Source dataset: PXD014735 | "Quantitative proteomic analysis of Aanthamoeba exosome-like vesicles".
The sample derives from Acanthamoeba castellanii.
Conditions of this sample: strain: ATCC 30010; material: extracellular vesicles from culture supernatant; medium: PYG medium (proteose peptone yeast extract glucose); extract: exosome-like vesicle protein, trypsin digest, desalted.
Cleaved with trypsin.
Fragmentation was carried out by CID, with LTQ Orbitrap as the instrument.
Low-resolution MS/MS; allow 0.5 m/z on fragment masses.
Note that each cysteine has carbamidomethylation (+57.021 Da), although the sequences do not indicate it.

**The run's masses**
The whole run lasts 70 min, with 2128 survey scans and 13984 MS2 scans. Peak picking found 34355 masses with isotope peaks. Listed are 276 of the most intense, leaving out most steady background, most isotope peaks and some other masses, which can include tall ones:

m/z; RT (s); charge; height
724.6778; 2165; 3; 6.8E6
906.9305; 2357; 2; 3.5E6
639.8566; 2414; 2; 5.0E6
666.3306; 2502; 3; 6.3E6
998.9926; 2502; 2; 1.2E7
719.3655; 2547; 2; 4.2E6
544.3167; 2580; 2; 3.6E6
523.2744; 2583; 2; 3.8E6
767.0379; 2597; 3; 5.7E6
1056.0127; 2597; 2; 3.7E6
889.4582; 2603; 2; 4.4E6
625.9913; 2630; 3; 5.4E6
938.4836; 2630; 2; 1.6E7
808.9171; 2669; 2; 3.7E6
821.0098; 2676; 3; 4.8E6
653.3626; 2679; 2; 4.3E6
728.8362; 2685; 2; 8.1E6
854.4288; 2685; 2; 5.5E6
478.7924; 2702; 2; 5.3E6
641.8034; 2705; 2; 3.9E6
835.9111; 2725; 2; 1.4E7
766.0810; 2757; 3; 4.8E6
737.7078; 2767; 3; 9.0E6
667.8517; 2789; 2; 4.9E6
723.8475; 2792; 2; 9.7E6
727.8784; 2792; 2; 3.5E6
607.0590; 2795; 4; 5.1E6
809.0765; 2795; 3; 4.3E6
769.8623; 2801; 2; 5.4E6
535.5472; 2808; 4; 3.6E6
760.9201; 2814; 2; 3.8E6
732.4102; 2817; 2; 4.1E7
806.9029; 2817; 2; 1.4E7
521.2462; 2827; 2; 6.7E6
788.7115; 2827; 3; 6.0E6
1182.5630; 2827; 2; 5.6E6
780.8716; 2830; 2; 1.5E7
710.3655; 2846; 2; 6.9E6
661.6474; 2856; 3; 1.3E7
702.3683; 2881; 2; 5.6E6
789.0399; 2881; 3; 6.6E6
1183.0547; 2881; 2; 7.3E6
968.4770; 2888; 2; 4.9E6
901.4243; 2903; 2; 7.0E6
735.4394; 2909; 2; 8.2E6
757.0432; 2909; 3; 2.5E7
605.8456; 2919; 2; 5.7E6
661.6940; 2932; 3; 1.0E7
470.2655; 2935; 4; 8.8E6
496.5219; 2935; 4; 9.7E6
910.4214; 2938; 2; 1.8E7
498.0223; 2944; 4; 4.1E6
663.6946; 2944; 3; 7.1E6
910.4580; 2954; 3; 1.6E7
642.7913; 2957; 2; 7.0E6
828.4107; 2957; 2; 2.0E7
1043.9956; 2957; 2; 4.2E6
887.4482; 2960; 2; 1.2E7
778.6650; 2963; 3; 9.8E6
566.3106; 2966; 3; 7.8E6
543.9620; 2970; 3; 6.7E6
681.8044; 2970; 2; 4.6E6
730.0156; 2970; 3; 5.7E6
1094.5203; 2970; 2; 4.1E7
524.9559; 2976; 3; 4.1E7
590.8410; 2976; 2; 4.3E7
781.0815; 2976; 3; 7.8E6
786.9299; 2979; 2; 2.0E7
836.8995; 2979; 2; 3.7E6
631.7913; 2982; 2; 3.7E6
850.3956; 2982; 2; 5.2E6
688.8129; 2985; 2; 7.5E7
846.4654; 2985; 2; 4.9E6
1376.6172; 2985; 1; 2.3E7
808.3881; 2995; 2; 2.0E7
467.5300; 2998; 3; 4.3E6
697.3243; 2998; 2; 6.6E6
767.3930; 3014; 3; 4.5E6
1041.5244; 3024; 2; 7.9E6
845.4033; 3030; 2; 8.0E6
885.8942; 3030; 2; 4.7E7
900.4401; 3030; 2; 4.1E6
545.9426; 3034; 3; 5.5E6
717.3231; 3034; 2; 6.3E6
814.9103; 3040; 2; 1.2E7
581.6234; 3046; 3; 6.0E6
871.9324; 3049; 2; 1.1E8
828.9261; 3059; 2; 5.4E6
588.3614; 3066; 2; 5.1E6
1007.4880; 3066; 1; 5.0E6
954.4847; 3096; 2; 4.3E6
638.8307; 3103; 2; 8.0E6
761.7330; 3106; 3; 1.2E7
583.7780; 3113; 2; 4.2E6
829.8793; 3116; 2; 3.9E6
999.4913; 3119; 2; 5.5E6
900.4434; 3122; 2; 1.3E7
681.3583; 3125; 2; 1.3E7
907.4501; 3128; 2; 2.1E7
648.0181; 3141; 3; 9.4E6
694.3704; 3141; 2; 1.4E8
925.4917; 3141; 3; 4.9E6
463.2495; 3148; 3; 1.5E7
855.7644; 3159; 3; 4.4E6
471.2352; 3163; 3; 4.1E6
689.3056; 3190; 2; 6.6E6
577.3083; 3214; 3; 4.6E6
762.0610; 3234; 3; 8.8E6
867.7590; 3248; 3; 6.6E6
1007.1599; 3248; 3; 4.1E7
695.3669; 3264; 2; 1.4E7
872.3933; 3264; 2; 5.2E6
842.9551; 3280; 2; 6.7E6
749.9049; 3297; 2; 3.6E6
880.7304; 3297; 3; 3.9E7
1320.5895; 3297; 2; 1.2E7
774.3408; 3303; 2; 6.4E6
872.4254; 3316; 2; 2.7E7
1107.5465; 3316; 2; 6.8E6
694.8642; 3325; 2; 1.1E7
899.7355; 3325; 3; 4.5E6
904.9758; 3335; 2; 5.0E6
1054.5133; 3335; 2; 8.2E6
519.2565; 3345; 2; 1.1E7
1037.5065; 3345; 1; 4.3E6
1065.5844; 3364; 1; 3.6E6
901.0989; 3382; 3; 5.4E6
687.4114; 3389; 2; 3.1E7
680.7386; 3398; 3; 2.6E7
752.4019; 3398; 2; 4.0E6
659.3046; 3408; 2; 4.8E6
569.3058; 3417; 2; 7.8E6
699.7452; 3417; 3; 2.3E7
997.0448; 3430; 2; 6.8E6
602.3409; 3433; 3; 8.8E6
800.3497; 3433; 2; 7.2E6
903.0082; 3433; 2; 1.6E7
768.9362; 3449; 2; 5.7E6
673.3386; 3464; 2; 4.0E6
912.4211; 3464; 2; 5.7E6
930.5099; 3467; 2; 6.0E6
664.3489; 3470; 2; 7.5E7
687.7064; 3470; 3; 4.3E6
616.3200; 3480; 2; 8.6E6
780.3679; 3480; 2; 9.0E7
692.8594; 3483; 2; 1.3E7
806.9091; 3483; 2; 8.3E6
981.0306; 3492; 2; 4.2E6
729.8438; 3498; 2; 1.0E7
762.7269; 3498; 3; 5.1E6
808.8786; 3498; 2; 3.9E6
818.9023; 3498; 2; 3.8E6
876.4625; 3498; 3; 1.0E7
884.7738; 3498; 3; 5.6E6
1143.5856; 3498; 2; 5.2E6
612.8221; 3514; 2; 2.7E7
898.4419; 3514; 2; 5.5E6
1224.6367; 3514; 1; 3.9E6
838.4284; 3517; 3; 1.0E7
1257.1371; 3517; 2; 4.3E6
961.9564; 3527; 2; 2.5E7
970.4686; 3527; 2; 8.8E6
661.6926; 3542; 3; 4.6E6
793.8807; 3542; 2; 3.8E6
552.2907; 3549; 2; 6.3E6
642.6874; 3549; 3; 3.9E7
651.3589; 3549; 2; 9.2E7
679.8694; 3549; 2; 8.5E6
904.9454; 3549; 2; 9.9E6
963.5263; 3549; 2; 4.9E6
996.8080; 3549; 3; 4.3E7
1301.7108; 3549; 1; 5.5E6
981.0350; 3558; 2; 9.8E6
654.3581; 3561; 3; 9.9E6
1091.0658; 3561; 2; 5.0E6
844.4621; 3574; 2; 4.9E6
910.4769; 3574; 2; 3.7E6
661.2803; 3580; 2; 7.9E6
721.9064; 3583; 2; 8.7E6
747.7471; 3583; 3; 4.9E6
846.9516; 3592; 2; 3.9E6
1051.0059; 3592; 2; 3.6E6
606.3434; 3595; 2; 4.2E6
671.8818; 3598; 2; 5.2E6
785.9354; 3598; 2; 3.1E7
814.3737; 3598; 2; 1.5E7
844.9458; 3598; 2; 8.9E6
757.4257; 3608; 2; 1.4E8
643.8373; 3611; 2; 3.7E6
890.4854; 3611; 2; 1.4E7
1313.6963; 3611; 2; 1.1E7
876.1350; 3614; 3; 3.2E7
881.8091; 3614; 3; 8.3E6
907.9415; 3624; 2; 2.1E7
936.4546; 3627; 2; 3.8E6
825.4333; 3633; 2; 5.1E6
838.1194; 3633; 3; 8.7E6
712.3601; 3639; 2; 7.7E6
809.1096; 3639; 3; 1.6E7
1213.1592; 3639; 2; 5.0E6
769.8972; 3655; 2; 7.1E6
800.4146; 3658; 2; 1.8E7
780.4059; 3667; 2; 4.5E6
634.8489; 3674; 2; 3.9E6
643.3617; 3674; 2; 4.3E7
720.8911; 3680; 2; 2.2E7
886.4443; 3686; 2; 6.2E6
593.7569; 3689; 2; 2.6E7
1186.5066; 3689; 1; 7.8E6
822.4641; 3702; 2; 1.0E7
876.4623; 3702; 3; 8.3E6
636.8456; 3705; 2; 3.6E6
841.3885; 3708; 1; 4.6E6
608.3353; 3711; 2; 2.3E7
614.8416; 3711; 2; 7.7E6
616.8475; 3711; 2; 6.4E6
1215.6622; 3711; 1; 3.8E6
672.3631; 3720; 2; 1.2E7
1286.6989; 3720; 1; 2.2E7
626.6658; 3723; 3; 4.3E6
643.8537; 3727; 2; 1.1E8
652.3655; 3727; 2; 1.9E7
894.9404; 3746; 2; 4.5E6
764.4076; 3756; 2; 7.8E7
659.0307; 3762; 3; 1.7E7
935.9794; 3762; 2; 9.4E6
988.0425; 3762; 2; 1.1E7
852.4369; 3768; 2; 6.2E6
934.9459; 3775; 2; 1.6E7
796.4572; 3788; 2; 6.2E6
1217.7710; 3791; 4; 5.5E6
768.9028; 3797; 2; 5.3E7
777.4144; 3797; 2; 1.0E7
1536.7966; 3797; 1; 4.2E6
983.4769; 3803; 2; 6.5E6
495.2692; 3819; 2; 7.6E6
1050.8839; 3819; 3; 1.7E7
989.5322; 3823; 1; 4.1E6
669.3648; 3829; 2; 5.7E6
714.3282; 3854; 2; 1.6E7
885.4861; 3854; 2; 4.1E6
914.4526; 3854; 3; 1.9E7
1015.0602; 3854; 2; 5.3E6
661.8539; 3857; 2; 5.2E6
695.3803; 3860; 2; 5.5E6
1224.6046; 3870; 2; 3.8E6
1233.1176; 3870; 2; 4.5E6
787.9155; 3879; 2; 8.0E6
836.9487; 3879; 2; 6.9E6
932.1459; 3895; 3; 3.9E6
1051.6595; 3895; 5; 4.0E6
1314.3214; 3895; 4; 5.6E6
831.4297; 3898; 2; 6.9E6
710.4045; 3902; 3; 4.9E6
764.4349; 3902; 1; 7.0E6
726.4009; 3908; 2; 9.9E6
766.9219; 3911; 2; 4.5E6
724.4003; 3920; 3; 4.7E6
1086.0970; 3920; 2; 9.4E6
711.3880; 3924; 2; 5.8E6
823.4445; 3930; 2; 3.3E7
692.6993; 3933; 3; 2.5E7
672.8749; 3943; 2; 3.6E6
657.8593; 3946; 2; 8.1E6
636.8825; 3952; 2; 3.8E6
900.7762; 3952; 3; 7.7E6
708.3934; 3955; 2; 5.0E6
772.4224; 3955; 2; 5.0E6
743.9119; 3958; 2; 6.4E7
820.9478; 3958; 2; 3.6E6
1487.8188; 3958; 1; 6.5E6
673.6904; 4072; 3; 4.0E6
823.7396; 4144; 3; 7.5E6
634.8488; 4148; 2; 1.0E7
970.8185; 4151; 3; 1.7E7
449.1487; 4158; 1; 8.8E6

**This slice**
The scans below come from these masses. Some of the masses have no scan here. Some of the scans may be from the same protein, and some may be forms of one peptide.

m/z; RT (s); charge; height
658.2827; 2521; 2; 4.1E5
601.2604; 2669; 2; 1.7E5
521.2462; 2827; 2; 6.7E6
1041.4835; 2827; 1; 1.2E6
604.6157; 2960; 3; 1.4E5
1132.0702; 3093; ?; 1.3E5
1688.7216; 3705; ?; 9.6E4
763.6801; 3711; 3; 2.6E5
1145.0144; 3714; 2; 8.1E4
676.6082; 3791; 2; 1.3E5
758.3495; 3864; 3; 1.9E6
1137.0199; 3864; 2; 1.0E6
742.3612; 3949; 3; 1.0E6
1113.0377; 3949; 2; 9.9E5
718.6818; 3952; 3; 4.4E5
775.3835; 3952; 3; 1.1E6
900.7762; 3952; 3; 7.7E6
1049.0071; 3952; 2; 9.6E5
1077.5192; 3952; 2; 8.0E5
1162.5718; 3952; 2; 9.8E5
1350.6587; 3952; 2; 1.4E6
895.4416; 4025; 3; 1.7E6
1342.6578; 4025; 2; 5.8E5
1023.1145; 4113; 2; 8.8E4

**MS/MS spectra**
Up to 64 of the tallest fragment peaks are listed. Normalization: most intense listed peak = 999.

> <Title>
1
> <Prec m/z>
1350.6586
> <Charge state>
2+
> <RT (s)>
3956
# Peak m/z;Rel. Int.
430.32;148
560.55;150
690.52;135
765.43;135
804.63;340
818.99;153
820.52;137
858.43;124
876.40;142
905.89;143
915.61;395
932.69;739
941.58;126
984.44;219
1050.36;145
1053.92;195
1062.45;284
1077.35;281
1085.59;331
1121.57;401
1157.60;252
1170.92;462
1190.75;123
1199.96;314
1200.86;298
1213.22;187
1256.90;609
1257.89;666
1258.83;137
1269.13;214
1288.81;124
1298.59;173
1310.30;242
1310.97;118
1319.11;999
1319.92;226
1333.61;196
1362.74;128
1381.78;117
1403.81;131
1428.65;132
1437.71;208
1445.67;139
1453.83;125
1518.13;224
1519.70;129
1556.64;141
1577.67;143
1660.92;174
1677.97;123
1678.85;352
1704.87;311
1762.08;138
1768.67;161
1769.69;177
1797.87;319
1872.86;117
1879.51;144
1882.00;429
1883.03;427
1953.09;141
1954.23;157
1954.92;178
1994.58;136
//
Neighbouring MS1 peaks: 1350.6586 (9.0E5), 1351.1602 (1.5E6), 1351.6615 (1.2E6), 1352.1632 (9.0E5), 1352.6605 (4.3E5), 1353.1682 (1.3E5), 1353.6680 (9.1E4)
First choice: VGGFVAGCAGFCNM[+15.9949]GPGIQNLFGLLK (confidence 0.99)
From: Inosineuridine preferring nucleoside hydrolase family protein (ACA1_101060, L8GG65)
Matched peaks:
430.32 → y4
560.55 → y5-NH3 or a7
690.52 → y6
804.63 → y7
858.43 → b10-H2O
876.40 → b10
915.61 → y8-NH3
932.69 → y8
941.58 → y17²⁺
1085.59 → y20²⁺
1170.92 → y22²⁺
1199.96 → y11
1200.86 → y11 M+1
1256.90 → y12
1403.81 → y13
1660.92 → y15-NH3
1677.97 → y15
1882.00 → y17
1883.03 → y17 M+1
1953.09 → y18
1954.23 → y18 M+1

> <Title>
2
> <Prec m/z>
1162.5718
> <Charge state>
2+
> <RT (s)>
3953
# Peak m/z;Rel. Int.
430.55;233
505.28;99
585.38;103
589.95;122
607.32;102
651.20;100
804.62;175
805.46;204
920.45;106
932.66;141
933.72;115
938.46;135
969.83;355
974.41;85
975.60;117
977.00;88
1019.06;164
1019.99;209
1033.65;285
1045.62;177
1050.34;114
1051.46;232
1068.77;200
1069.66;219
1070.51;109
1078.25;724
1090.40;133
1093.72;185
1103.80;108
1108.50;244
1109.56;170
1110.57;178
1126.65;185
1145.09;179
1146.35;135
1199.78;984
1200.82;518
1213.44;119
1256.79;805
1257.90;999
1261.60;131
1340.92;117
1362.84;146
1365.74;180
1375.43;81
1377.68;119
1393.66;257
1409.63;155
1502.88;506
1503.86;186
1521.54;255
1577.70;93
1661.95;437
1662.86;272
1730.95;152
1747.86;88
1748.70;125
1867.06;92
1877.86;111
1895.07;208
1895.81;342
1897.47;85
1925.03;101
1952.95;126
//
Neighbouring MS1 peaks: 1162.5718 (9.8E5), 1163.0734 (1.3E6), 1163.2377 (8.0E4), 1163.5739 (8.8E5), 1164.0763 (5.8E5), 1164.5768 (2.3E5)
Against scan 1, the neutral mass is about 376.17 Da lighter. The two peak together, so the shorter may have broken off the longer in the ion source. Shared peaks include that scan's y4, y7, y8, y11 and y12.
First choice: VAGCAGFCNMGPGIQNLFGLLK (confidence 0.90)
From: Inosineuridine preferring nucleoside hydrolase family protein (ACA1_101060, L8GG65)
Matched peaks:
430.55 → y4
804.62 → y7
805.46 → b8-H2O
920.45 → b9-NH3
932.66 → y8
1045.62 → y9
1050.34 → b10-H2O
1051.46 → b10-NH3
1108.50 → b11-NH3
1109.56 → b11-NH3 M+1
1199.78 → y11
1200.82 → y11 M+1
1256.79 → y12
1261.60 → b13-H2O
1502.88 → b15-H2O
1503.86 → b15-H2O M+1
1661.95 → y15
1662.86 → y15 M+1
1730.95 → b17-NH3
1747.86 → b17
1877.86 → b18-NH3
1895.07 → b18

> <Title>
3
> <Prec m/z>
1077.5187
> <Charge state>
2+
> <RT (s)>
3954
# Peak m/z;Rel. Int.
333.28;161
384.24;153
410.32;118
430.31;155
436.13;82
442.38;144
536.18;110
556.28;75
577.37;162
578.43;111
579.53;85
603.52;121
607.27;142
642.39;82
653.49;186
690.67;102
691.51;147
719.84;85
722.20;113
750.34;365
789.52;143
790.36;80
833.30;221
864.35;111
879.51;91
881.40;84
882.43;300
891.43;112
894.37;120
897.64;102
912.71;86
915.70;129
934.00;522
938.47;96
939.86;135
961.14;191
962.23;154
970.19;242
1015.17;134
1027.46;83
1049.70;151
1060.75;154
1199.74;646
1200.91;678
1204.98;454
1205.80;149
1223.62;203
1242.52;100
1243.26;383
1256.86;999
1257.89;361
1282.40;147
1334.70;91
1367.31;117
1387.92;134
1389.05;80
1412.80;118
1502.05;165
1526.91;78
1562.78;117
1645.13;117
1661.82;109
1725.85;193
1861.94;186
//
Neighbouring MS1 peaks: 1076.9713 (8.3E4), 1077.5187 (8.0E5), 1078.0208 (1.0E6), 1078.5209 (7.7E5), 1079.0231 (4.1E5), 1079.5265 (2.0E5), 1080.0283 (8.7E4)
Relative to scan 2, this peptide measures about 170.11 Da lighter. The two peak together, so the shorter may have broken off the longer in the ion source. Recurring here: that scan's y4, y11, y12 and y15.
First choice: GCAGFCNMGPGIQNLFGLLK (confidence 0.90)
From: Inosineuridine preferring nucleoside hydrolase family protein (ACA1_101060, L8GG65)
Matched peaks:
430.31 → y4
577.37 → y5
653.49 → b6
690.67 → y6
750.34 → b7-NH3
881.40 → b8-NH3
938.47 → b9-NH3
1199.74 → y11
1256.86 → y12
1257.89 → y12 M+1
1387.92 → y13
1389.05 → y13 M+1
1502.05 → y14
1661.82 → y15

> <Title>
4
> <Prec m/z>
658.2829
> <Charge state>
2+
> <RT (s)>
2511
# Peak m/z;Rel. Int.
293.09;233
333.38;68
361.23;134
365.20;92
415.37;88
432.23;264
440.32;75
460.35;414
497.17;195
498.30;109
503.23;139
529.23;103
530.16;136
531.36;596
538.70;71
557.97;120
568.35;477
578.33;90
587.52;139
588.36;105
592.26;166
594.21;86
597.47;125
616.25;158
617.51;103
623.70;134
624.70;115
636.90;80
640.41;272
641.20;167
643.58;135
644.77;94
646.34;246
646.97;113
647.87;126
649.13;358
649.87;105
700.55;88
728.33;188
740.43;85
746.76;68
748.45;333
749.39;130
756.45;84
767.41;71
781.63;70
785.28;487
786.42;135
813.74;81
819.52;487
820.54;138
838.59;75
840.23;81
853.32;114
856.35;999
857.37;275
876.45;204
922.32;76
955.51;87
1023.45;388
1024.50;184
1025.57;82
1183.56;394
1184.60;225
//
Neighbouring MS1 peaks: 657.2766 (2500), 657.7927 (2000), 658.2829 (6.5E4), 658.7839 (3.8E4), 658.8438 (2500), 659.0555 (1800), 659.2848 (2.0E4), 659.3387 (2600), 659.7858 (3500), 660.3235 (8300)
Against scan 1, the neutral mass is about 1384.75 Da lighter. Shared peaks include that scan's b10. Shifted by that mass: scan 1's y15 to 293.09 (y2 here), y17 to 497.17 (y4 here), y18 to 568.35 (y5 here).
First choice: VGGFVAGCAGFCN (confidence 0.99)
From: Inosineuridine preferring nucleoside hydrolase family protein (ACA1_101060, L8GG65)
Matched peaks:
293.09 → y2
333.38 → a4
361.23 → b4
432.23 → a5
440.32 → y3
460.35 → b5
497.17 → y4
531.36 → b6
568.35 → y5
649.13 → precursor-H2O²⁺
728.33 → y6
748.45 → b8
749.39 → b8 M+1
767.41 → y7-H2O
785.28 → y7
786.42 → y7 M+1
819.52 → b9
820.54 → b9 M+1
856.35 → y8
857.37 → y8 M+1
876.45 → b10
955.51 → y9
1023.45 → b11
1024.50 → b11 M+1
1183.56 → b12
1184.60 → b12 M+1

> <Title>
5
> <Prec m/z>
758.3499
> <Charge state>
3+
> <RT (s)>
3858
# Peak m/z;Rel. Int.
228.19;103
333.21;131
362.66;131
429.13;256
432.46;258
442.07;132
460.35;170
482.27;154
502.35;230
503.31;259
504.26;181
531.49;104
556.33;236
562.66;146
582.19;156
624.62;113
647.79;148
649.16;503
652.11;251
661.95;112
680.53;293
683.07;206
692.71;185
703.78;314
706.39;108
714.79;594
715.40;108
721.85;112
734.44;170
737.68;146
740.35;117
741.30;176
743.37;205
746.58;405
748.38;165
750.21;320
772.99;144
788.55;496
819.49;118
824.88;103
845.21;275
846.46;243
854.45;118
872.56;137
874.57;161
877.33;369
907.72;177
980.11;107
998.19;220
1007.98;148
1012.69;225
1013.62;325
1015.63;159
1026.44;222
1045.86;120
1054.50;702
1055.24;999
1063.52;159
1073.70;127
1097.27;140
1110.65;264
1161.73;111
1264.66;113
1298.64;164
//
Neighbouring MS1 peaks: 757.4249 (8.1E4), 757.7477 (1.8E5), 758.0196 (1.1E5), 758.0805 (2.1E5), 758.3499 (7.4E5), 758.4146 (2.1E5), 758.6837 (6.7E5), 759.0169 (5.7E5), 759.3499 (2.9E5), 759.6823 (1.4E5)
Relative to scan 4, this peptide measures about 957.48 Da heavier. Recurring here: scan 4's b5, b8 and b9.
First choice: VGGFVAGCAGFCNMGPGIQNLF (confidence 0.90)
From: Inosineuridine preferring nucleoside hydrolase family protein (ACA1_101060, L8GG65)
Matched peaks:
333.21 → a4
460.35 → b5
649.16 → b13²⁺
714.79 → b14²⁺
734.44 → b15-H2O²⁺
743.37 → b15²⁺
748.38 → b8
788.55 → y7
819.49 → b9
877.33 → b18²⁺
998.19 → b20²⁺
1054.50 → b21²⁺

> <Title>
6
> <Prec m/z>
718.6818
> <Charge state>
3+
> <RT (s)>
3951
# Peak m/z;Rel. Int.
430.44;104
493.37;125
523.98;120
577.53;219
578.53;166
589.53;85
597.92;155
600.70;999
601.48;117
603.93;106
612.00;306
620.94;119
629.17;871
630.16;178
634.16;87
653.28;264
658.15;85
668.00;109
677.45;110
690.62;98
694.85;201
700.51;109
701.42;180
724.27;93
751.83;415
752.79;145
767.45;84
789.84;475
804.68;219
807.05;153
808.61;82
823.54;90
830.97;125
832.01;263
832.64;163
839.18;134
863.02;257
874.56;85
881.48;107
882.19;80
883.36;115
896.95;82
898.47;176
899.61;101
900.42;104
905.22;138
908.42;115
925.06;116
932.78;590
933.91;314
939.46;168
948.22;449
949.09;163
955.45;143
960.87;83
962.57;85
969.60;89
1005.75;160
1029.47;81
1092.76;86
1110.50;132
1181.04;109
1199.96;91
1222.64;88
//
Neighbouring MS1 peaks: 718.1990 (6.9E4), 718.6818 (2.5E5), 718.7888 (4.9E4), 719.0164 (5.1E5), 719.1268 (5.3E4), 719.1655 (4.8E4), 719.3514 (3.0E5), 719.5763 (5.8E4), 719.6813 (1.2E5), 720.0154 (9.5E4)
The same neutral mass as scan 3, in a different charge state and at about the same time. Shared peaks include that scan's b6, y4, y5 and y6.
First choice: GCAGFCNMGPGIQNLFGLLK (confidence 0.99)
From: Inosineuridine preferring nucleoside hydrolase family protein (ACA1_101060, L8GG65)
Matched peaks:
430.44 → y4
493.37 → b5
577.53 → y5
600.70 → y11²⁺
612.00 → b12²⁺
629.17 → y12²⁺
653.28 → b6
690.62 → y6
751.83 → y14²⁺
767.45 → b7
804.68 → y7
863.02 → b16²⁺
898.47 → b8
899.61 → b8 M+1
905.22 → y16²⁺
932.78 → y8
948.22 → b18²⁺
955.45 → b9
1222.64 → b12

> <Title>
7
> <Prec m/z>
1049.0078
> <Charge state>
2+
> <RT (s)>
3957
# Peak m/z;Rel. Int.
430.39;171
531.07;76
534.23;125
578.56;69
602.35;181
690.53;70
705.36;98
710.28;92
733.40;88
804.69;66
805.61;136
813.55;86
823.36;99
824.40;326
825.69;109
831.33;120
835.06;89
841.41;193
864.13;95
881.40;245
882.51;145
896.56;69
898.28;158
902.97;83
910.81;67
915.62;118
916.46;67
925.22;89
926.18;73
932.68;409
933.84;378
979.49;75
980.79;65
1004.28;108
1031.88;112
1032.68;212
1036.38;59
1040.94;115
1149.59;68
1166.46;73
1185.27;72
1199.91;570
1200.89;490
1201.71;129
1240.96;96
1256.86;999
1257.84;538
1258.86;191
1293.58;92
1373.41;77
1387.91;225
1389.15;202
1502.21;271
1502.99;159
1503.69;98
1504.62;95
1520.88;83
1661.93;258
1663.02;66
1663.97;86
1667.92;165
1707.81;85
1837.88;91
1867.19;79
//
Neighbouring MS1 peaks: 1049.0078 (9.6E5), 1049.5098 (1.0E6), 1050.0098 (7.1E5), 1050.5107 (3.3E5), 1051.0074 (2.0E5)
Compared with scan 3, the neutral mass is about 57.02 Da lighter. The two peak together, so the shorter may have broken off the longer in the ion source. The peaks in common include that scan's y4, y6, y11, y12, y13 and y15.
First choice: CAGFCNMGPGIQNLFGLLK (confidence 0.99)
From: Inosineuridine preferring nucleoside hydrolase family protein (ACA1_101060, L8GG65)
Matched peaks:
430.39 → y4
690.53 → y6
710.28 → b6
804.69 → y7
823.36 → b7-H2O
824.40 → b7-NH3
841.41 → b7
881.40 → b8-NH3
882.51 → b8-NH3 M+1
898.28 → b8
915.62 → y8-NH3
916.46 → y8-NH3 M+1
932.68 → y8
1199.91 → y11
1200.89 → y11 M+1
1256.86 → y12
1257.84 → y12 M+1
1293.58 → b12
1387.91 → y13
1503.69 → b14-NH3
1504.62 → b14-NH3 M+1
1520.88 → b14
1661.93 → y15
1663.02 → y15 M+1
1667.92 → b15
1707.81 → b16-NH3
1837.88 → b17

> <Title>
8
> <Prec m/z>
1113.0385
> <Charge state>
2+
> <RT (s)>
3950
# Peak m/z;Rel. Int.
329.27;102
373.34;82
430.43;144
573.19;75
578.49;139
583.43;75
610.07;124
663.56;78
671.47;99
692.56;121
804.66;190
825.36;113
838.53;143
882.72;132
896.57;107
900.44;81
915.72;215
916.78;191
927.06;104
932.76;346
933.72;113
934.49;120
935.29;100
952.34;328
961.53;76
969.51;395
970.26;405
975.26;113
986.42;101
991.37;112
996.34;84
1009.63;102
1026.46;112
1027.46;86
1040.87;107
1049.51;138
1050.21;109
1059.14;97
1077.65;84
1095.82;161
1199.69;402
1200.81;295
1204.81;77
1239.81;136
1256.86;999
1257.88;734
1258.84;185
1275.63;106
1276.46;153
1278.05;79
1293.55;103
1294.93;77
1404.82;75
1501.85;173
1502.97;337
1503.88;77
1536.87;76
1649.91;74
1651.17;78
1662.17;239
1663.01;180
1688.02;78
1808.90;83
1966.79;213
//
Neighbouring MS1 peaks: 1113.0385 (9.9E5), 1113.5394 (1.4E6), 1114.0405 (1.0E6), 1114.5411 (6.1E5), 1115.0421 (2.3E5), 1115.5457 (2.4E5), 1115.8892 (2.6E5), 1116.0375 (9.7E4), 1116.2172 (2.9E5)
Compared with scan 6, the neutral mass is about 71.04 Da heavier. The peaks in common include that scan's y4, y7 and y8. Moved by the same mass: that scan's b7 to 838.53 (b8 here), b8 to 969.51 (b9 here), b9 to 1026.46 (b10 here), b12 to 1293.55 (b13 here).
First choice: AGCAGFCNMGPGIQNLFGLLK (confidence 0.99)
From: Inosineuridine preferring nucleoside hydrolase family protein (ACA1_101060, L8GG65)
Matched peaks:
373.34 → y3
430.43 → y4
804.66 → y7
838.53 → b8
915.72 → y8-NH3
932.76 → y8
933.72 → y8 M+1
952.34 → b9-NH3
969.51 → b9
1026.46 → b10
1027.46 → b10 M+1
1077.65 → y20²⁺
1199.69 → y11
1200.81 → y11 M+1
1239.81 → y12-NH3
1256.86 → y12
1257.88 → y12 M+1
1275.63 → b13-H2O
1293.55 → b13
1404.82 → b14-NH3
1501.85 → y14
1662.17 → y15
1663.01 → y15 M+1
1808.90 → y16

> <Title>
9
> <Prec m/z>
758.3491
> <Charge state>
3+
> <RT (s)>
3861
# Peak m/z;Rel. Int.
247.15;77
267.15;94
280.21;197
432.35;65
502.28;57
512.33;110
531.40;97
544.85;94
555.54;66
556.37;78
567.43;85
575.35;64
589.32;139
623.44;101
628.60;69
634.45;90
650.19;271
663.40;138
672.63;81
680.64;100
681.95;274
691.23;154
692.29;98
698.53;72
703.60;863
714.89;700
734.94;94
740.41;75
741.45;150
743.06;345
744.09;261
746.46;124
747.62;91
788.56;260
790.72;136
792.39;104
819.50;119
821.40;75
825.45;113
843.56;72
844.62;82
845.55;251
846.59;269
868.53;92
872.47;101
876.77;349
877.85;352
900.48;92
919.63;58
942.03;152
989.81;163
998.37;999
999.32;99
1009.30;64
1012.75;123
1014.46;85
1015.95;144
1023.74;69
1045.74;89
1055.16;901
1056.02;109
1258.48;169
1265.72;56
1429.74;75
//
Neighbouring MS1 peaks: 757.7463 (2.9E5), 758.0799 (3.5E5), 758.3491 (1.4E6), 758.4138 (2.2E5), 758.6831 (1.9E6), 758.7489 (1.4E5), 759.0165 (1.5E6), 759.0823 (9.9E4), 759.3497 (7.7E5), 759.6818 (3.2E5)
The same precursor as scan 5 and at about the same time. Shared peaks include scan 5's b9, b14²⁺, b15²⁺, b20²⁺ and y7.
First choice: VGGFVAGCAGFCNMGPGIQNLF (confidence 0.90)
From: Inosineuridine preferring nucleoside hydrolase family protein (ACA1_101060, L8GG65)
Matched peaks:
432.35 → a5
512.33 → b11²⁺
531.40 → b6
634.45 → y5
691.23 → y6
714.89 → b14²⁺
743.06 → b15²⁺
788.56 → y7
819.50 → b9
845.55 → y8
876.77 → b18²⁺ or b10
998.37 → b20²⁺
1023.74 → b11
1045.74 → b21-H2O²⁺

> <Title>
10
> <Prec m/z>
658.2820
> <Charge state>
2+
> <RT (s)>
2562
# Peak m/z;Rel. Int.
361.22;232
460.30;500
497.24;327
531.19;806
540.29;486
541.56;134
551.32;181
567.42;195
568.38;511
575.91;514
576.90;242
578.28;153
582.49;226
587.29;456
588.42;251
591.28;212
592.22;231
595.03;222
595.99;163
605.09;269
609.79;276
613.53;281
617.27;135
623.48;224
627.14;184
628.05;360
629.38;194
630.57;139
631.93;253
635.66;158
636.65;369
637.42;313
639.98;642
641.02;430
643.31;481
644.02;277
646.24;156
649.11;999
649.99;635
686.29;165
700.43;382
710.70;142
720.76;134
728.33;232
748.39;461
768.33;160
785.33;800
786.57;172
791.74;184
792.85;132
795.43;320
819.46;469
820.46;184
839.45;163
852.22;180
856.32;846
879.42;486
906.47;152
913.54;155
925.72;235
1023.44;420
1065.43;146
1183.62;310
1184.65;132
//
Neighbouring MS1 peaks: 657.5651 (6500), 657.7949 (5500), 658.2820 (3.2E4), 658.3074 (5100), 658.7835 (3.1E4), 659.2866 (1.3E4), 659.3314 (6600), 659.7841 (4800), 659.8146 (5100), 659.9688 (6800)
The same precursor as scan 4. The peaks in common include that scan's b9, b11, b12, y4, y5, y6, y7 and y8.
First choice: VGGFVAGCAGFCN (confidence 0.99)
From: Inosineuridine preferring nucleoside hydrolase family protein (ACA1_101060, L8GG65)
Matched peaks:
361.22 → b4
460.30 → b5
497.24 → y4
531.19 → b6
568.38 → y5
649.11 → precursor-H2O²⁺
728.33 → y6
748.39 → b8
768.33 → y7-NH3
785.33 → y7
819.46 → b9
820.46 → b9 M+1
856.32 → y8
1023.44 → b11
1183.62 → b12
1184.65 → b12 M+1

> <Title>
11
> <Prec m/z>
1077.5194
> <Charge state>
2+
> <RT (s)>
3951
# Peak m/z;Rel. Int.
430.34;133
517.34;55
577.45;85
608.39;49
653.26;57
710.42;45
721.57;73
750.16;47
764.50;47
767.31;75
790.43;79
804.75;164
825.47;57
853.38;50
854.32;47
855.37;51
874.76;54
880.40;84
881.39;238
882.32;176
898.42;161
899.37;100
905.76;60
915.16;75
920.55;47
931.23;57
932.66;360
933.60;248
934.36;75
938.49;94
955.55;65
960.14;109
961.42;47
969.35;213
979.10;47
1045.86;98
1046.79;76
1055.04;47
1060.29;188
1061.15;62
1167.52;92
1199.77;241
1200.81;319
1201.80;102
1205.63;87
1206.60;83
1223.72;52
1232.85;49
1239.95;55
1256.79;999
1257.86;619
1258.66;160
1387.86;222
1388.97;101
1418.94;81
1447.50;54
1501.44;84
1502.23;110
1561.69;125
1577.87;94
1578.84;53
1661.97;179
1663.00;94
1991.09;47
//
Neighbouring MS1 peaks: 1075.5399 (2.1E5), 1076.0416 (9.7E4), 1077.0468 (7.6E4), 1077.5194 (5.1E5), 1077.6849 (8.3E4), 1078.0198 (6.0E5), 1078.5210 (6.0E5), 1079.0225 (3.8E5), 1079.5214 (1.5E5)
Same neutral mass as scan 6, at another charge and at about the same time. Shared peaks include scan 6's b6, b7, b8, b9, y4, y5, y7 and y8.
First choice: GCAGFCNMGPGIQNLFGLLK (confidence 0.99)
From: Inosineuridine preferring nucleoside hydrolase family protein (ACA1_101060, L8GG65)
Matched peaks:
430.34 → y4
577.45 → y5
653.26 → b6
750.16 → b7-NH3
767.31 → b7
804.75 → y7
880.40 → b8-H2O
881.39 → b8-NH3
898.42 → b8
899.37 → b8 M+1
932.66 → y8
933.60 → y8 M+1
938.49 → b9-NH3
955.55 → b9
969.35 → y18²⁺
1045.86 → y9
1046.79 → y9 M+1
1199.77 → y11
1205.63 → b12-NH3
1206.60 → b12-NH3 M+1
1239.95 → y12-NH3
1256.79 → y12
1257.86 → y12 M+1
1387.86 → y13
1388.97 → y13 M+1
1447.50 → b14-NH3
1577.87 → b15
1578.84 → b15 M+1
1661.97 → y15
1663.00 → y15 M+1
1991.09 → b19-NH3

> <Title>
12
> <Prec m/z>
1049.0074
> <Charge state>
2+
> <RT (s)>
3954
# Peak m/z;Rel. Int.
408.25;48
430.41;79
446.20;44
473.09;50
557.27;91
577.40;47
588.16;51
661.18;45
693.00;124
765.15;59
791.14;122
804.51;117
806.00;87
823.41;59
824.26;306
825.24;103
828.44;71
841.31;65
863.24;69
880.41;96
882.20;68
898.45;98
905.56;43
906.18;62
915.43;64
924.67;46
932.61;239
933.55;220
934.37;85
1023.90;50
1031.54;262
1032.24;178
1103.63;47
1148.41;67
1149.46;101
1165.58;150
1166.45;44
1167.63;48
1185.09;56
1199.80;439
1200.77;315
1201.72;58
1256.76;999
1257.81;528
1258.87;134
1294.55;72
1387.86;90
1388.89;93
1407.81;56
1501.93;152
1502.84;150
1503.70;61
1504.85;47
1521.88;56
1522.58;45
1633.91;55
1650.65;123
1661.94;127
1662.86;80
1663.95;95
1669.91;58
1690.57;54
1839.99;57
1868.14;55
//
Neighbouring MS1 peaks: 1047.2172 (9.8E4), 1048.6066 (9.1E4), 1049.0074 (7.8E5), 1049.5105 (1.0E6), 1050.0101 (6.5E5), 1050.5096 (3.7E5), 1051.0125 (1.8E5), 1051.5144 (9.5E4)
The same precursor as scan 7 and at about the same time. Recurring here: scan 7's b8, y4, y7, y8, y11, y12, y13 and y15.
First choice: CAGFCNMGPGIQNLFGLLK (confidence 0.99)
From: Inosineuridine preferring nucleoside hydrolase family protein (ACA1_101060, L8GG65)
Matched peaks:
408.25 → a4
430.41 → y4
577.40 → y5
804.51 → y7
823.41 → b7-H2O
824.26 → b7-NH3
825.24 → b7-NH3 M+1
841.31 → b7
880.41 → b8-H2O
898.45 → b8
932.61 → y8
1148.41 → b11-NH3
1165.58 → b11
1166.45 → b11 M+1
1199.80 → y11
1200.77 → y11 M+1
1256.76 → y12
1257.81 → y12 M+1
1387.86 → y13
1388.89 → y13 M+1
1407.81 → b13
1501.93 → y14
1502.84 → y14 M+1
1661.94 → y15
1662.86 → y15 M+1

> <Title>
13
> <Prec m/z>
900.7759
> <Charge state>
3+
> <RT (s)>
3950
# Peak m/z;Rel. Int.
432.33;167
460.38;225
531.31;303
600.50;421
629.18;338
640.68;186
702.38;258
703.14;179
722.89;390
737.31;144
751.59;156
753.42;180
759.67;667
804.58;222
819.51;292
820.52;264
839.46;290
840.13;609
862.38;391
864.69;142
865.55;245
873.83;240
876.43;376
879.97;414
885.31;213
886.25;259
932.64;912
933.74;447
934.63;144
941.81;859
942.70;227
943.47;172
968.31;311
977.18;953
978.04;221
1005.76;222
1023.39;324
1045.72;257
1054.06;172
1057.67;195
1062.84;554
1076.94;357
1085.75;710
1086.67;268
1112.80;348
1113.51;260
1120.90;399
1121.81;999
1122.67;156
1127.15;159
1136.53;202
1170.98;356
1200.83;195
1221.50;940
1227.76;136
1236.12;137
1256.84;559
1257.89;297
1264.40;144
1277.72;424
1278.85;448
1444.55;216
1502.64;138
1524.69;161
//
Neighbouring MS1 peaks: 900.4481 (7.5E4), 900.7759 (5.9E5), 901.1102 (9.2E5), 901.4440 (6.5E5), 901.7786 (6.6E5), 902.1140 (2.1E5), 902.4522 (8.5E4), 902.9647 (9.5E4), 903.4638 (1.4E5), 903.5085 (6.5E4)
The same neutral mass as scan 1, in a different charge state and at about the same time. Recurring here: that scan's b10, y7, y8, y12, y17²⁺, y20²⁺ and y22²⁺.
First choice: VGGFVAGCAGFCNM[+15.9949]GPGIQNLFGLLK (confidence 0.99)
From: Inosineuridine preferring nucleoside hydrolase family protein (ACA1_101060, L8GG65)
Matched peaks:
432.33 → a5
460.38 → b5
531.31 → b6
600.50 → y11²⁺
629.18 → y12²⁺
702.38 → y13²⁺
722.89 → b14²⁺
751.59 → b15²⁺
759.67 → y14²⁺
804.58 → y7
819.51 → b9
839.46 → y15²⁺
876.43 → b10
885.31 → b18²⁺
932.64 → y8
933.74 → y8 M+1
941.81 → y17²⁺
977.18 → y18²⁺
1023.39 → b11
1045.72 → y9
1062.84 → b21²⁺
1085.75 → y20²⁺
1120.90 → y21²⁺
1127.15 → b22-H2O²⁺
1170.98 → y22²⁺
1221.50 → b24²⁺
1256.84 → y12
1257.89 → y12 M+1
1277.72 → b25²⁺
1444.55 → b14

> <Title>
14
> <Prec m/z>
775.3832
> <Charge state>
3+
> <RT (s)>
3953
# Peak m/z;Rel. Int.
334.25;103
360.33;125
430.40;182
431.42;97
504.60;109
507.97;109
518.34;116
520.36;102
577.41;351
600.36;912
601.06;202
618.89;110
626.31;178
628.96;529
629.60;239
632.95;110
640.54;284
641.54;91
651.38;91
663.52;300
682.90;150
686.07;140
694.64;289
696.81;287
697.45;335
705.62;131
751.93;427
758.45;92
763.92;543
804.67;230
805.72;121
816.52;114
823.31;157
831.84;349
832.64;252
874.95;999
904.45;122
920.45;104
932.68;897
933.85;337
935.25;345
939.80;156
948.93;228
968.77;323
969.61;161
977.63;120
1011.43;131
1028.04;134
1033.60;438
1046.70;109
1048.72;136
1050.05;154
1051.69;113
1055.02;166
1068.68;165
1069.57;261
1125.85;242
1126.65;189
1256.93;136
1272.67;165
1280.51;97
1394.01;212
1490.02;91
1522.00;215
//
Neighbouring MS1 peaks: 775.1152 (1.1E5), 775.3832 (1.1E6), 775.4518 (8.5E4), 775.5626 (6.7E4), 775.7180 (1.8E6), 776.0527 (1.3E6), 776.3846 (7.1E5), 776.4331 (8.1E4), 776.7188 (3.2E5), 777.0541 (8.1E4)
Same neutral mass as scan 2, at another charge and at about the same time. Shared peaks include scan 2's y4, y7, y8 and y12.
First choice: VAGCAGFCNMGPGIQNLFGLLK (confidence 0.99)
From: Inosineuridine preferring nucleoside hydrolase family protein (ACA1_101060, L8GG65)
Matched peaks:
360.33 → a4
430.40 → y4
577.41 → y5
600.36 → y11²⁺
628.96 → y12²⁺
640.54 → b13²⁺
663.52 → b7
694.64 → y13²⁺
696.81 → b14²⁺
804.67 → y7
805.72 → y7 M+1
823.31 → b8 or y15-NH3²⁺
831.84 → y15²⁺
920.45 → b9-NH3
932.68 → y8
1068.68 → b10
1256.93 → y12

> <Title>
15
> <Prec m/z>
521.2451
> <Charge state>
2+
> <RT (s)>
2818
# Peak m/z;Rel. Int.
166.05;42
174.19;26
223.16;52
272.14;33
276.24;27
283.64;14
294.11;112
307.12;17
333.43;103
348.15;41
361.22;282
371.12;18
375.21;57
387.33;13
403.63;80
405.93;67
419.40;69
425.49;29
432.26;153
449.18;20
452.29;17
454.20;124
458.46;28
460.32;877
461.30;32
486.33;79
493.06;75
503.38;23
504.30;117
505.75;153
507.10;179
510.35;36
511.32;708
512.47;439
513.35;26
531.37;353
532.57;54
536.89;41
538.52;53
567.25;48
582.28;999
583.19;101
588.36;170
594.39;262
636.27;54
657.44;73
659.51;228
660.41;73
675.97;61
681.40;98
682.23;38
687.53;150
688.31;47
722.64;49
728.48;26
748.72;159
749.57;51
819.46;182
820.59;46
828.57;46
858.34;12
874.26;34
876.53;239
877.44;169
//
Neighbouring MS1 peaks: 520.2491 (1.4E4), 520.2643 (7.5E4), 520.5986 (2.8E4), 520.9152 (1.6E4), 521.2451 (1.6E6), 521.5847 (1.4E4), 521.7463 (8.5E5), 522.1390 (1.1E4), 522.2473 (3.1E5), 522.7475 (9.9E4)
Compared with scan 10, the neutral mass is about 274.07 Da lighter. Shared peaks include scan 10's b4, b5, b6 and b9. Moved by the same mass: scan 10's y4 to 223.16 (y2 here), y5 to 294.11 (y3 here), y6 to 454.20 (y4 here), y7 to 511.32 (y5 here), y8 to 582.28 (y6 here).
First choice: VGGFVAGCAGF (confidence 0.99)
From: Inosineuridine preferring nucleoside hydrolase family protein (ACA1_101060, L8GG65)
Matched peaks:
166.05 → y1
223.16 → y2
276.24 → y3-H2O
294.11 → y3
361.22 → b4
454.20 → y4
460.32 → b5
461.30 → b5 M+1
503.38 → a6
511.32 → y5
531.37 → b6
582.28 → y6
583.19 → y6 M+1
588.36 → b7
681.40 → y7
682.23 → y7 M+1
819.46 → b9
820.59 → b9 M+1
828.57 → y8
876.53 → b10
877.44 → b10 M+1

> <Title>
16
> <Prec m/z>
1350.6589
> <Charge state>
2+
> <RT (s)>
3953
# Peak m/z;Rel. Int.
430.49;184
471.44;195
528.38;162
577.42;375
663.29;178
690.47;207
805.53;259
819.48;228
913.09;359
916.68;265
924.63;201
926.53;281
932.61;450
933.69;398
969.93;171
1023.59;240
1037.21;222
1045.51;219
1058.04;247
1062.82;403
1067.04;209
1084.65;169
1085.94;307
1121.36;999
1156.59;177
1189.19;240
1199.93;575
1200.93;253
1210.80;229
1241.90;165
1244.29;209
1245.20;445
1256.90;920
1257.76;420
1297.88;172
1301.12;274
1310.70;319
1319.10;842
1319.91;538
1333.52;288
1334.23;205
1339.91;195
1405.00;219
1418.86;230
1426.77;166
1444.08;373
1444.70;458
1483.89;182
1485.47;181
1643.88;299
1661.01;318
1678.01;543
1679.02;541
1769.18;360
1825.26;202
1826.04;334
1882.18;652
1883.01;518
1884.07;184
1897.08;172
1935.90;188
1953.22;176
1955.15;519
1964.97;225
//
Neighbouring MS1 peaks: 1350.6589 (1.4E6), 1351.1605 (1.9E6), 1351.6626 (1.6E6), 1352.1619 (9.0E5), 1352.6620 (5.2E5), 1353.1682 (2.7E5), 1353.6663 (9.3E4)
Same precursor as scan 1 and at about the same time. The peaks in common include scan 1's y6, y8, y11, y12, y15, y17, y18 and y20²⁺.
First choice: VGGFVAGCAGFCNM[+15.9949]GPGIQNLFGLLK (confidence 0.99)
From: Inosineuridine preferring nucleoside hydrolase family protein (ACA1_101060, L8GG65)
Matched peaks:
430.49 → y4
577.42 → y5
690.47 → y6
819.48 → b9
913.09 → y16²⁺
932.61 → y8
1023.59 → b11
1084.65 → y10-H2O
1085.94 → y20²⁺
1121.36 → y21²⁺
1199.93 → y11
1200.93 → y11 M+1
1244.29 → y23²⁺
1256.90 → y12
1257.76 → y12 M+1
1297.88 → b13
1301.12 → y25²⁺
1426.77 → b14-H2O
1444.70 → b14
1483.89 → b15-H2O
1678.01 → y15
1679.02 → y15 M+1
1825.26 → y16
1882.18 → y17
1883.01 → y17 M+1
1897.08 → b19
1953.22 → y18

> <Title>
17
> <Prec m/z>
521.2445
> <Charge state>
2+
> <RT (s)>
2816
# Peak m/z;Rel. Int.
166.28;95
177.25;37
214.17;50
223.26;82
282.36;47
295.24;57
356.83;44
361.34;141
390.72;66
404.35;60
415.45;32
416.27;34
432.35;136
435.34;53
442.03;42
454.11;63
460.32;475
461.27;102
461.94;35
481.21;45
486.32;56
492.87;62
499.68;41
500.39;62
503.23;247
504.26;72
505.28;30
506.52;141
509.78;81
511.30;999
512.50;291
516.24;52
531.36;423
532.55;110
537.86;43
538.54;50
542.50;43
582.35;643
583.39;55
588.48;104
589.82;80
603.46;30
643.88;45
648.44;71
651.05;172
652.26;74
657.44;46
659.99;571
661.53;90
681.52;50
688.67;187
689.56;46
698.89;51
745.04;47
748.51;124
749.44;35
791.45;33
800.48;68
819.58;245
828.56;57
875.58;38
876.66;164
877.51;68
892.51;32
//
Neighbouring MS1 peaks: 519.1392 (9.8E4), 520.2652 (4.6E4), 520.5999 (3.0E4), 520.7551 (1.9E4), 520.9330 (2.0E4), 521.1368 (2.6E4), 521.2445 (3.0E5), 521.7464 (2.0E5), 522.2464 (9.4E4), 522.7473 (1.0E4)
Same precursor as scan 15 and at about the same time. Recurring here: scan 15's b9, b10, y1, y2, y5, y6, y7 and y8.
First choice: VGGFVAGCAGF (confidence 0.99)
From: Inosineuridine preferring nucleoside hydrolase family protein (ACA1_101060, L8GG65)
Matched peaks:
166.28 → y1
214.17 → b3
223.26 → y2
361.34 → b4
432.35 → a5
460.32 → b5
461.27 → b5 M+1
511.30 → y5
531.36 → b6
532.55 → b6 M+1
582.35 → y6
583.39 → y6 M+1
588.48 → b7
681.52 → y7
748.51 → b8
749.44 → b8 M+1
819.58 → b9
828.56 → y8
876.66 → b10
877.51 → b10 M+1

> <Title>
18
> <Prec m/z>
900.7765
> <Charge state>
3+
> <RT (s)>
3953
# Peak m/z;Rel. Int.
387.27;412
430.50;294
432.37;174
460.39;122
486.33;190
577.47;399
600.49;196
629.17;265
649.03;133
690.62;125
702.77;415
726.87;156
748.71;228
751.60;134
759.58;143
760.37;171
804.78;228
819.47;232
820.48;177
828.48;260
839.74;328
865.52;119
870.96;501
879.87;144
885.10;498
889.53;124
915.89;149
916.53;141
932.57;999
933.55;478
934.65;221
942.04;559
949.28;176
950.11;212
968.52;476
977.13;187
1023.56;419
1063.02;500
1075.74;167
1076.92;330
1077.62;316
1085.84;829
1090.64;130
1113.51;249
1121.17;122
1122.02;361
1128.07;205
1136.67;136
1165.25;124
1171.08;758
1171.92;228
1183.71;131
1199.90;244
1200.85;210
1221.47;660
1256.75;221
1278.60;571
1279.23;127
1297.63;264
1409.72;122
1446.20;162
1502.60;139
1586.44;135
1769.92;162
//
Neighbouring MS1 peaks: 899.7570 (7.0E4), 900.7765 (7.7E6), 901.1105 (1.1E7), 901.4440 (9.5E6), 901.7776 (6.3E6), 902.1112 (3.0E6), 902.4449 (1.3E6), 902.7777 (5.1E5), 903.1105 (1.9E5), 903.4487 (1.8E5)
The same precursor as scan 13 and at about the same time. Recurring here: that scan's y12, y12²⁺, y13²⁺, y14²⁺, y15²⁺, y18²⁺, y20²⁺ and y21²⁺.
First choice: VGGFVAGCAGFCNM[+15.9949]GPGIQNLFGLLK (confidence 0.99)
From: Inosineuridine preferring nucleoside hydrolase family protein (ACA1_101060, L8GG65)
Matched peaks:
430.50 → y4
432.37 → a5
460.39 → b5
577.47 → y5
600.49 → y11²⁺
629.17 → y12²⁺
690.62 → y6
702.77 → y13²⁺
751.60 → b15²⁺
759.58 → y14²⁺
819.47 → b9
828.48 → b17²⁺
839.74 → y15²⁺
885.10 → b18²⁺
932.57 → y8
933.55 → y8 M+1
949.28 → b19²⁺
977.13 → y18²⁺
1023.56 → b11
1085.84 → y20²⁺
1121.17 → y21²⁺
1183.71 → b12
1199.90 → y11
1200.85 → y11 M+1
1221.47 → b24²⁺
1256.75 → y12
1297.63 → b13

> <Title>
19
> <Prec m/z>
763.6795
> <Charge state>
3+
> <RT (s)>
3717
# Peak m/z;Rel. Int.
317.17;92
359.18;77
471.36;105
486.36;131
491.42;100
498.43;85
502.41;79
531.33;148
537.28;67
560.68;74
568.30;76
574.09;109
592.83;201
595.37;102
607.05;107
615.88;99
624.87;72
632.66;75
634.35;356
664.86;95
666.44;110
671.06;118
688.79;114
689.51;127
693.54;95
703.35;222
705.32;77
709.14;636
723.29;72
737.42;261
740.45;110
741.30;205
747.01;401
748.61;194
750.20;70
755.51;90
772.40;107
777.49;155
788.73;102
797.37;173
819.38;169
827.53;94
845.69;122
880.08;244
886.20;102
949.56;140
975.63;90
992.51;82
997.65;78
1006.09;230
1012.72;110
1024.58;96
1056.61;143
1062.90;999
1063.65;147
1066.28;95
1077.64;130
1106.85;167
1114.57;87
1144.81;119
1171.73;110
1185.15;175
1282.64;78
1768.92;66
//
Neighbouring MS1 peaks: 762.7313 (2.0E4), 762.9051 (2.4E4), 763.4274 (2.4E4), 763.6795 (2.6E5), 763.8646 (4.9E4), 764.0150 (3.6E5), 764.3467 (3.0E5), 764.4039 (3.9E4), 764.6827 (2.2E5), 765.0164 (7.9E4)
Compared with scan 5, this peptide measures about 15.99 Da heavier. Shared peaks include scan 5's b8 and y7. Moved by the same mass, divided by the ion's charge: that scan's b20²⁺ to 1006.09, b21²⁺ to 1062.90.
First choice: VGGFVAGCAGFCNM[+15.9949]GPGIQNLF (confidence 0.90)
From: Inosineuridine preferring nucleoside hydrolase family protein (ACA1_101060, L8GG65)
Matched peaks:
531.33 → b6
624.87 → y11-H2O²⁺
634.35 → y5
723.29 → b14²⁺
748.61 → b8
788.73 → y7
819.38 → b9 or b17-H2O²⁺
827.53 → y8-H2O
845.69 → y8
975.63 → y9-NH3
992.51 → y9
1006.09 → b20²⁺
1062.90 → b21²⁺
1106.85 → y10
1768.92 → b18

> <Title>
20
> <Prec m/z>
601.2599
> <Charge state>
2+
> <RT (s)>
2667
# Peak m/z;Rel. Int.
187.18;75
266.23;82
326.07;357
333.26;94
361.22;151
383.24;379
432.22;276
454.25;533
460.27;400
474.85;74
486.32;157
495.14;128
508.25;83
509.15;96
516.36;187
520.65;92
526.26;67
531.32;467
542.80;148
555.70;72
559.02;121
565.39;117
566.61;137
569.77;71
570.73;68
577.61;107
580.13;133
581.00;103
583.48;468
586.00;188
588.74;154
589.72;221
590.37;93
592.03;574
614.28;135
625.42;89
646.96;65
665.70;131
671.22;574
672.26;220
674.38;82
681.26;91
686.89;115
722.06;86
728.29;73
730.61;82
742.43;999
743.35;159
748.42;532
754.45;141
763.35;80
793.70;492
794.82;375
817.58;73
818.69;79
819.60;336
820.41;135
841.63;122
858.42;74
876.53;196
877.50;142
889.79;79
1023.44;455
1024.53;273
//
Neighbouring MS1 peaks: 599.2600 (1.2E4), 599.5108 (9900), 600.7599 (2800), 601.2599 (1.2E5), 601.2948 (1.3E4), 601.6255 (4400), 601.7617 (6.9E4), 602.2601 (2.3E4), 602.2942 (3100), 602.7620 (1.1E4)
Relative to scan 10, the neutral mass is about 114.04 Da lighter. Recurring here: scan 10's b4, b5, b6, b8, b9 and b11. Shifted by that mass: scan 10's y4 to 383.24 (y3 here), y5 to 454.25 (y4 here), y6 to 614.28 (y5 here), y7 to 671.22 (y6 here), y8 to 742.43 (y7 here).
First choice: VGGFVAGCAGFC (confidence 0.99)
From: Inosineuridine preferring nucleoside hydrolase family protein (ACA1_101060, L8GG65)
Matched peaks:
326.07 → y2
333.26 → a4
361.22 → b4
383.24 → y3
432.22 → a5
454.25 → y4
460.27 → b5
531.32 → b6
592.03 → precursor-H2O²⁺
614.28 → y5
671.22 → y6
672.26 → y6 M+1
742.43 → y7
743.35 → y7 M+1
748.42 → b8
819.60 → b9
820.41 → b9 M+1
841.63 → y8
858.42 → b10-H2O
876.53 → b10
877.50 → b10 M+1
1023.44 → b11
1024.53 → b11 M+1

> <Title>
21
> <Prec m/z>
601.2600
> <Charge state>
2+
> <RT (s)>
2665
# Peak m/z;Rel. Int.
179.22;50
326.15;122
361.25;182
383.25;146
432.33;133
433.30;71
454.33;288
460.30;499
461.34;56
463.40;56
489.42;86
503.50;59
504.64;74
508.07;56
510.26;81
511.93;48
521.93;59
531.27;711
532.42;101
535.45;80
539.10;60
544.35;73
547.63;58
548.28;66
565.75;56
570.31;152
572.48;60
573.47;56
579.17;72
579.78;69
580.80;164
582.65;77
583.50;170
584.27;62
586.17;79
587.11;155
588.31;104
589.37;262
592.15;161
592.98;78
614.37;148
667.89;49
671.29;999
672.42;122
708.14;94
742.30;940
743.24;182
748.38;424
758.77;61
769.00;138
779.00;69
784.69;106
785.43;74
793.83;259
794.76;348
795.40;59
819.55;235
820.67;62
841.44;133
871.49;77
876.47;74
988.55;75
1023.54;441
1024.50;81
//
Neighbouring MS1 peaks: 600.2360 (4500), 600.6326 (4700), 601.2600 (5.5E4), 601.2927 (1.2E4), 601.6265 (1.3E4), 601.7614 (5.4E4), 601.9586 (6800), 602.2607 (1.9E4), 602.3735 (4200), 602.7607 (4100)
Same precursor as scan 20 and at about the same time. Recurring here: scan 20's b11, y2, y3, y4, y5, y6, y7 and y8.
First choice: VGGFVAGCAGFC (confidence 0.99)
From: Inosineuridine preferring nucleoside hydrolase family protein (ACA1_101060, L8GG65)
Matched peaks:
179.22 → y1
326.15 → y2
361.25 → b4
383.25 → y3
432.33 → a5
454.33 → y4
460.30 → b5
461.34 → b5 M+1
531.27 → b6
532.42 → b6 M+1
570.31 → b7-H2O
592.15 → precursor-H2O²⁺
614.37 → y5
671.29 → y6
672.42 → y6 M+1
742.30 → y7
743.24 → y7 M+1
748.38 → b8
819.55 → b9
820.67 → b9 M+1
841.44 → y8
876.47 → b10
988.55 → y9
1023.54 → b11
1024.50 → b11 M+1

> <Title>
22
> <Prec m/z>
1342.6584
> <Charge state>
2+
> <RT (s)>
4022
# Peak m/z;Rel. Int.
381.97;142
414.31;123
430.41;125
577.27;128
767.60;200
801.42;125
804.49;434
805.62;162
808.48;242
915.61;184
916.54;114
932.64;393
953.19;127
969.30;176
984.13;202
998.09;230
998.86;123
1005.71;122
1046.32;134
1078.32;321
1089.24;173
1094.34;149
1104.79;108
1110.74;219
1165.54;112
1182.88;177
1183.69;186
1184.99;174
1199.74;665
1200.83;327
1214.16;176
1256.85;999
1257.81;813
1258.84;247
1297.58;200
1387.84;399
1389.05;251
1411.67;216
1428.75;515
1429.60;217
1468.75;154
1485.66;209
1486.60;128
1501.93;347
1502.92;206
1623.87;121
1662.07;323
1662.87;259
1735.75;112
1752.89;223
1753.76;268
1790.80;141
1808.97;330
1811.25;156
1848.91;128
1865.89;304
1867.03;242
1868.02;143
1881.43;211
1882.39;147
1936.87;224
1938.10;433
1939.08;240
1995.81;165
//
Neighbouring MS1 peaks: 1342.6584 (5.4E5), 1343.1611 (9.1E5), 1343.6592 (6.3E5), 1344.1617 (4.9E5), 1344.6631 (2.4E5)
Compared with scan 1, the neutral mass is about 16.00 Da lighter. Shared peaks include that scan's y4, y7, y8, y11 and y12. Moved by the same mass: scan 1's y13 to 1387.84, y15 to 1662.07, y17 to 1865.89, y18 to 1936.87.
First choice: VGGFVAGCAGFCNMGPGIQNLFGLLK (confidence 0.90)
From: Inosineuridine preferring nucleoside hydrolase family protein (ACA1_101060, L8GG65)
Matched peaks:
430.41 → y4
577.27 → y5
801.42 → b9-H2O
804.49 → y7
805.62 → y7 M+1
915.61 → y8-NH3
916.54 → y8-NH3 M+1
932.64 → y8
969.30 → y18²⁺
1005.71 → b11-H2O
1165.54 → b12-H2O
1183.69 → b12
1199.74 → y11
1200.83 → y11 M+1
1256.85 → y12
1257.81 → y12 M+1
1297.58 → b13
1387.84 → y13
1411.67 → b14-NH3
1428.75 → b14
1429.60 → b14 M+1
1468.75 → b15-NH3
1485.66 → b15
1486.60 → b15 M+1
1501.93 → y14
1502.92 → y14 M+1
1662.07 → y15
1735.75 → b18-NH3
1752.89 → b18
1753.76 → b18 M+1
1808.97 → y16
1848.91 → y17-NH3
1865.89 → y17
1867.03 → y17 M+1
1936.87 → y18

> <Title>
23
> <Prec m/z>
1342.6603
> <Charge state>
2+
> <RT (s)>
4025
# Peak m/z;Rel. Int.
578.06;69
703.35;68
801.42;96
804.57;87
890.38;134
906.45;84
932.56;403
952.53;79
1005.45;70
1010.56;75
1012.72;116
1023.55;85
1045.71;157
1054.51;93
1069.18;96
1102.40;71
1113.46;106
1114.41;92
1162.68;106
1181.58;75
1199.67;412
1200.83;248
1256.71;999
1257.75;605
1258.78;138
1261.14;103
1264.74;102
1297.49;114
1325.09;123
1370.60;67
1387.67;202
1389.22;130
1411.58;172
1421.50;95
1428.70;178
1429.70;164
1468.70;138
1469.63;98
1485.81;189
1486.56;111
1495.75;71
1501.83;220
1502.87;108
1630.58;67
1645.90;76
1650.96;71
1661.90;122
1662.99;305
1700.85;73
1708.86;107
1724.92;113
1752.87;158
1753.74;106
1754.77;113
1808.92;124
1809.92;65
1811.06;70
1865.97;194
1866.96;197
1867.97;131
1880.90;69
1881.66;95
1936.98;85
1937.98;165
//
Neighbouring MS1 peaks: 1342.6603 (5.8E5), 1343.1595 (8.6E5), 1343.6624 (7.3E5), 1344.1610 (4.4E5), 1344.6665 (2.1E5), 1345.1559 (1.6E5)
Same precursor as scan 22 and at about the same time. Shared peaks include scan 22's y11, y12, y13, y14, y15, y16, y17 and y18.
First choice: VGGFVAGCAGFCNMGPGIQNLFGLLK (confidence 0.99)
From: Inosineuridine preferring nucleoside hydrolase family protein (ACA1_101060, L8GG65)
Matched peaks:
801.42 → b9-H2O
804.57 → y7
932.56 → y8
1005.45 → b11-H2O
1023.55 → b11
1045.71 → y9
1162.68 → y22²⁺
1181.58 → y11-H2O
1199.67 → y11
1200.83 → y11 M+1
1256.71 → y12
1257.75 → y12 M+1
1264.74 → y24²⁺
1297.49 → b13
1387.67 → y13
1411.58 → b14-NH3
1428.70 → b14
1429.70 → b14 M+1
1468.70 → b15-NH3
1469.63 → b15-NH3 M+1
1501.83 → y14
1502.87 → y14 M+1
1661.90 → y15
1752.87 → b18
1753.74 → b18 M+1
1808.92 → y16
1809.92 → y16 M+1
1865.97 → y17
1866.96 → y17 M+1
1880.90 → b19
1936.98 → y18

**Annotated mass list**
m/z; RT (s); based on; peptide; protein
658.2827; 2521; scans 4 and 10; VGGFVAGCAGFCN; Inosineuridine preferring nucleoside hydrolase family protein (L8GG65)
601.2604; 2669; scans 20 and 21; VGGFVAGCAGFC; Inosineuridine preferring nucleoside hydrolase family protein (L8GG65)
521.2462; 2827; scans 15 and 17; VGGFVAGCAGF; Inosineuridine preferring nucleoside hydrolase family protein (L8GG65)
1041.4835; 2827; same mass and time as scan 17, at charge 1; VGGFVAGCAGF; Inosineuridine preferring nucleoside hydrolase family protein (L8GG65)
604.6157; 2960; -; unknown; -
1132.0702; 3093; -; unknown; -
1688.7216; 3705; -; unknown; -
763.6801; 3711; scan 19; VGGFVAGCAGFCNM[+15.9949]GPGIQNLF; Inosineuridine preferring nucleoside hydrolase family protein (L8GG65)
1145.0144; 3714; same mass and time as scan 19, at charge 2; VGGFVAGCAGFCNM[+15.9949]GPGIQNLF; Inosineuridine preferring nucleoside hydrolase family protein (L8GG65)
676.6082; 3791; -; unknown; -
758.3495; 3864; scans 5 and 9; VGGFVAGCAGFCNMGPGIQNLF; Inosineuridine preferring nucleoside hydrolase family protein (L8GG65)
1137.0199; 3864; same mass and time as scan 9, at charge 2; VGGFVAGCAGFCNMGPGIQNLF; Inosineuridine preferring nucleoside hydrolase family protein (L8GG65)
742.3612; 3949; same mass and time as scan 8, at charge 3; AGCAGFCNMGPGIQNLFGLLK; Inosineuridine preferring nucleoside hydrolase family protein (L8GG65)
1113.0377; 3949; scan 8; AGCAGFCNMGPGIQNLFGLLK; Inosineuridine preferring nucleoside hydrolase family protein (L8GG65)
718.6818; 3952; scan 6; GCAGFCNMGPGIQNLFGLLK; Inosineuridine preferring nucleoside hydrolase family protein (L8GG65)
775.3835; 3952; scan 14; VAGCAGFCNMGPGIQNLFGLLK; Inosineuridine preferring nucleoside hydrolase family protein (L8GG65)
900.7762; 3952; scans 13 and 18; VGGFVAGCAGFCNM[+15.9949]GPGIQNLFGLLK; Inosineuridine preferring nucleoside hydrolase family protein (L8GG65)
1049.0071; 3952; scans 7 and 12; CAGFCNMGPGIQNLFGLLK; Inosineuridine preferring nucleoside hydrolase family protein (L8GG65)
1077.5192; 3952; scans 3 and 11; GCAGFCNMGPGIQNLFGLLK; Inosineuridine preferring nucleoside hydrolase family protein (L8GG65)
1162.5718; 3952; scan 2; VAGCAGFCNMGPGIQNLFGLLK; Inosineuridine preferring nucleoside hydrolase family protein (L8GG65)
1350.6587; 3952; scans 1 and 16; VGGFVAGCAGFCNM[+15.9949]GPGIQNLFGLLK; Inosineuridine preferring nucleoside hydrolase family protein (L8GG65)
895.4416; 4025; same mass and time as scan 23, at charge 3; VGGFVAGCAGFCNMGPGIQNLFGLLK; Inosineuridine preferring nucleoside hydrolase family protein (L8GG65)
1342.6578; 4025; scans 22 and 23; VGGFVAGCAGFCNMGPGIQNLFGLLK; Inosineuridine preferring nucleoside hydrolase family protein (L8GG65)
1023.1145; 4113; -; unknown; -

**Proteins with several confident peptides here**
- Scans 1, 2, 3, 4, 5, 6, 7, 8, 9, 10, 11, 12, 13, 14, 15, 16, 17, 18, 19, 20, 21, 22 and 23: 9 peptides of Inosineuridine preferring nucleoside hydrolase family protein (ACA1_101060, L8GG65). These scans cover residues 63-88 of its 340 residues.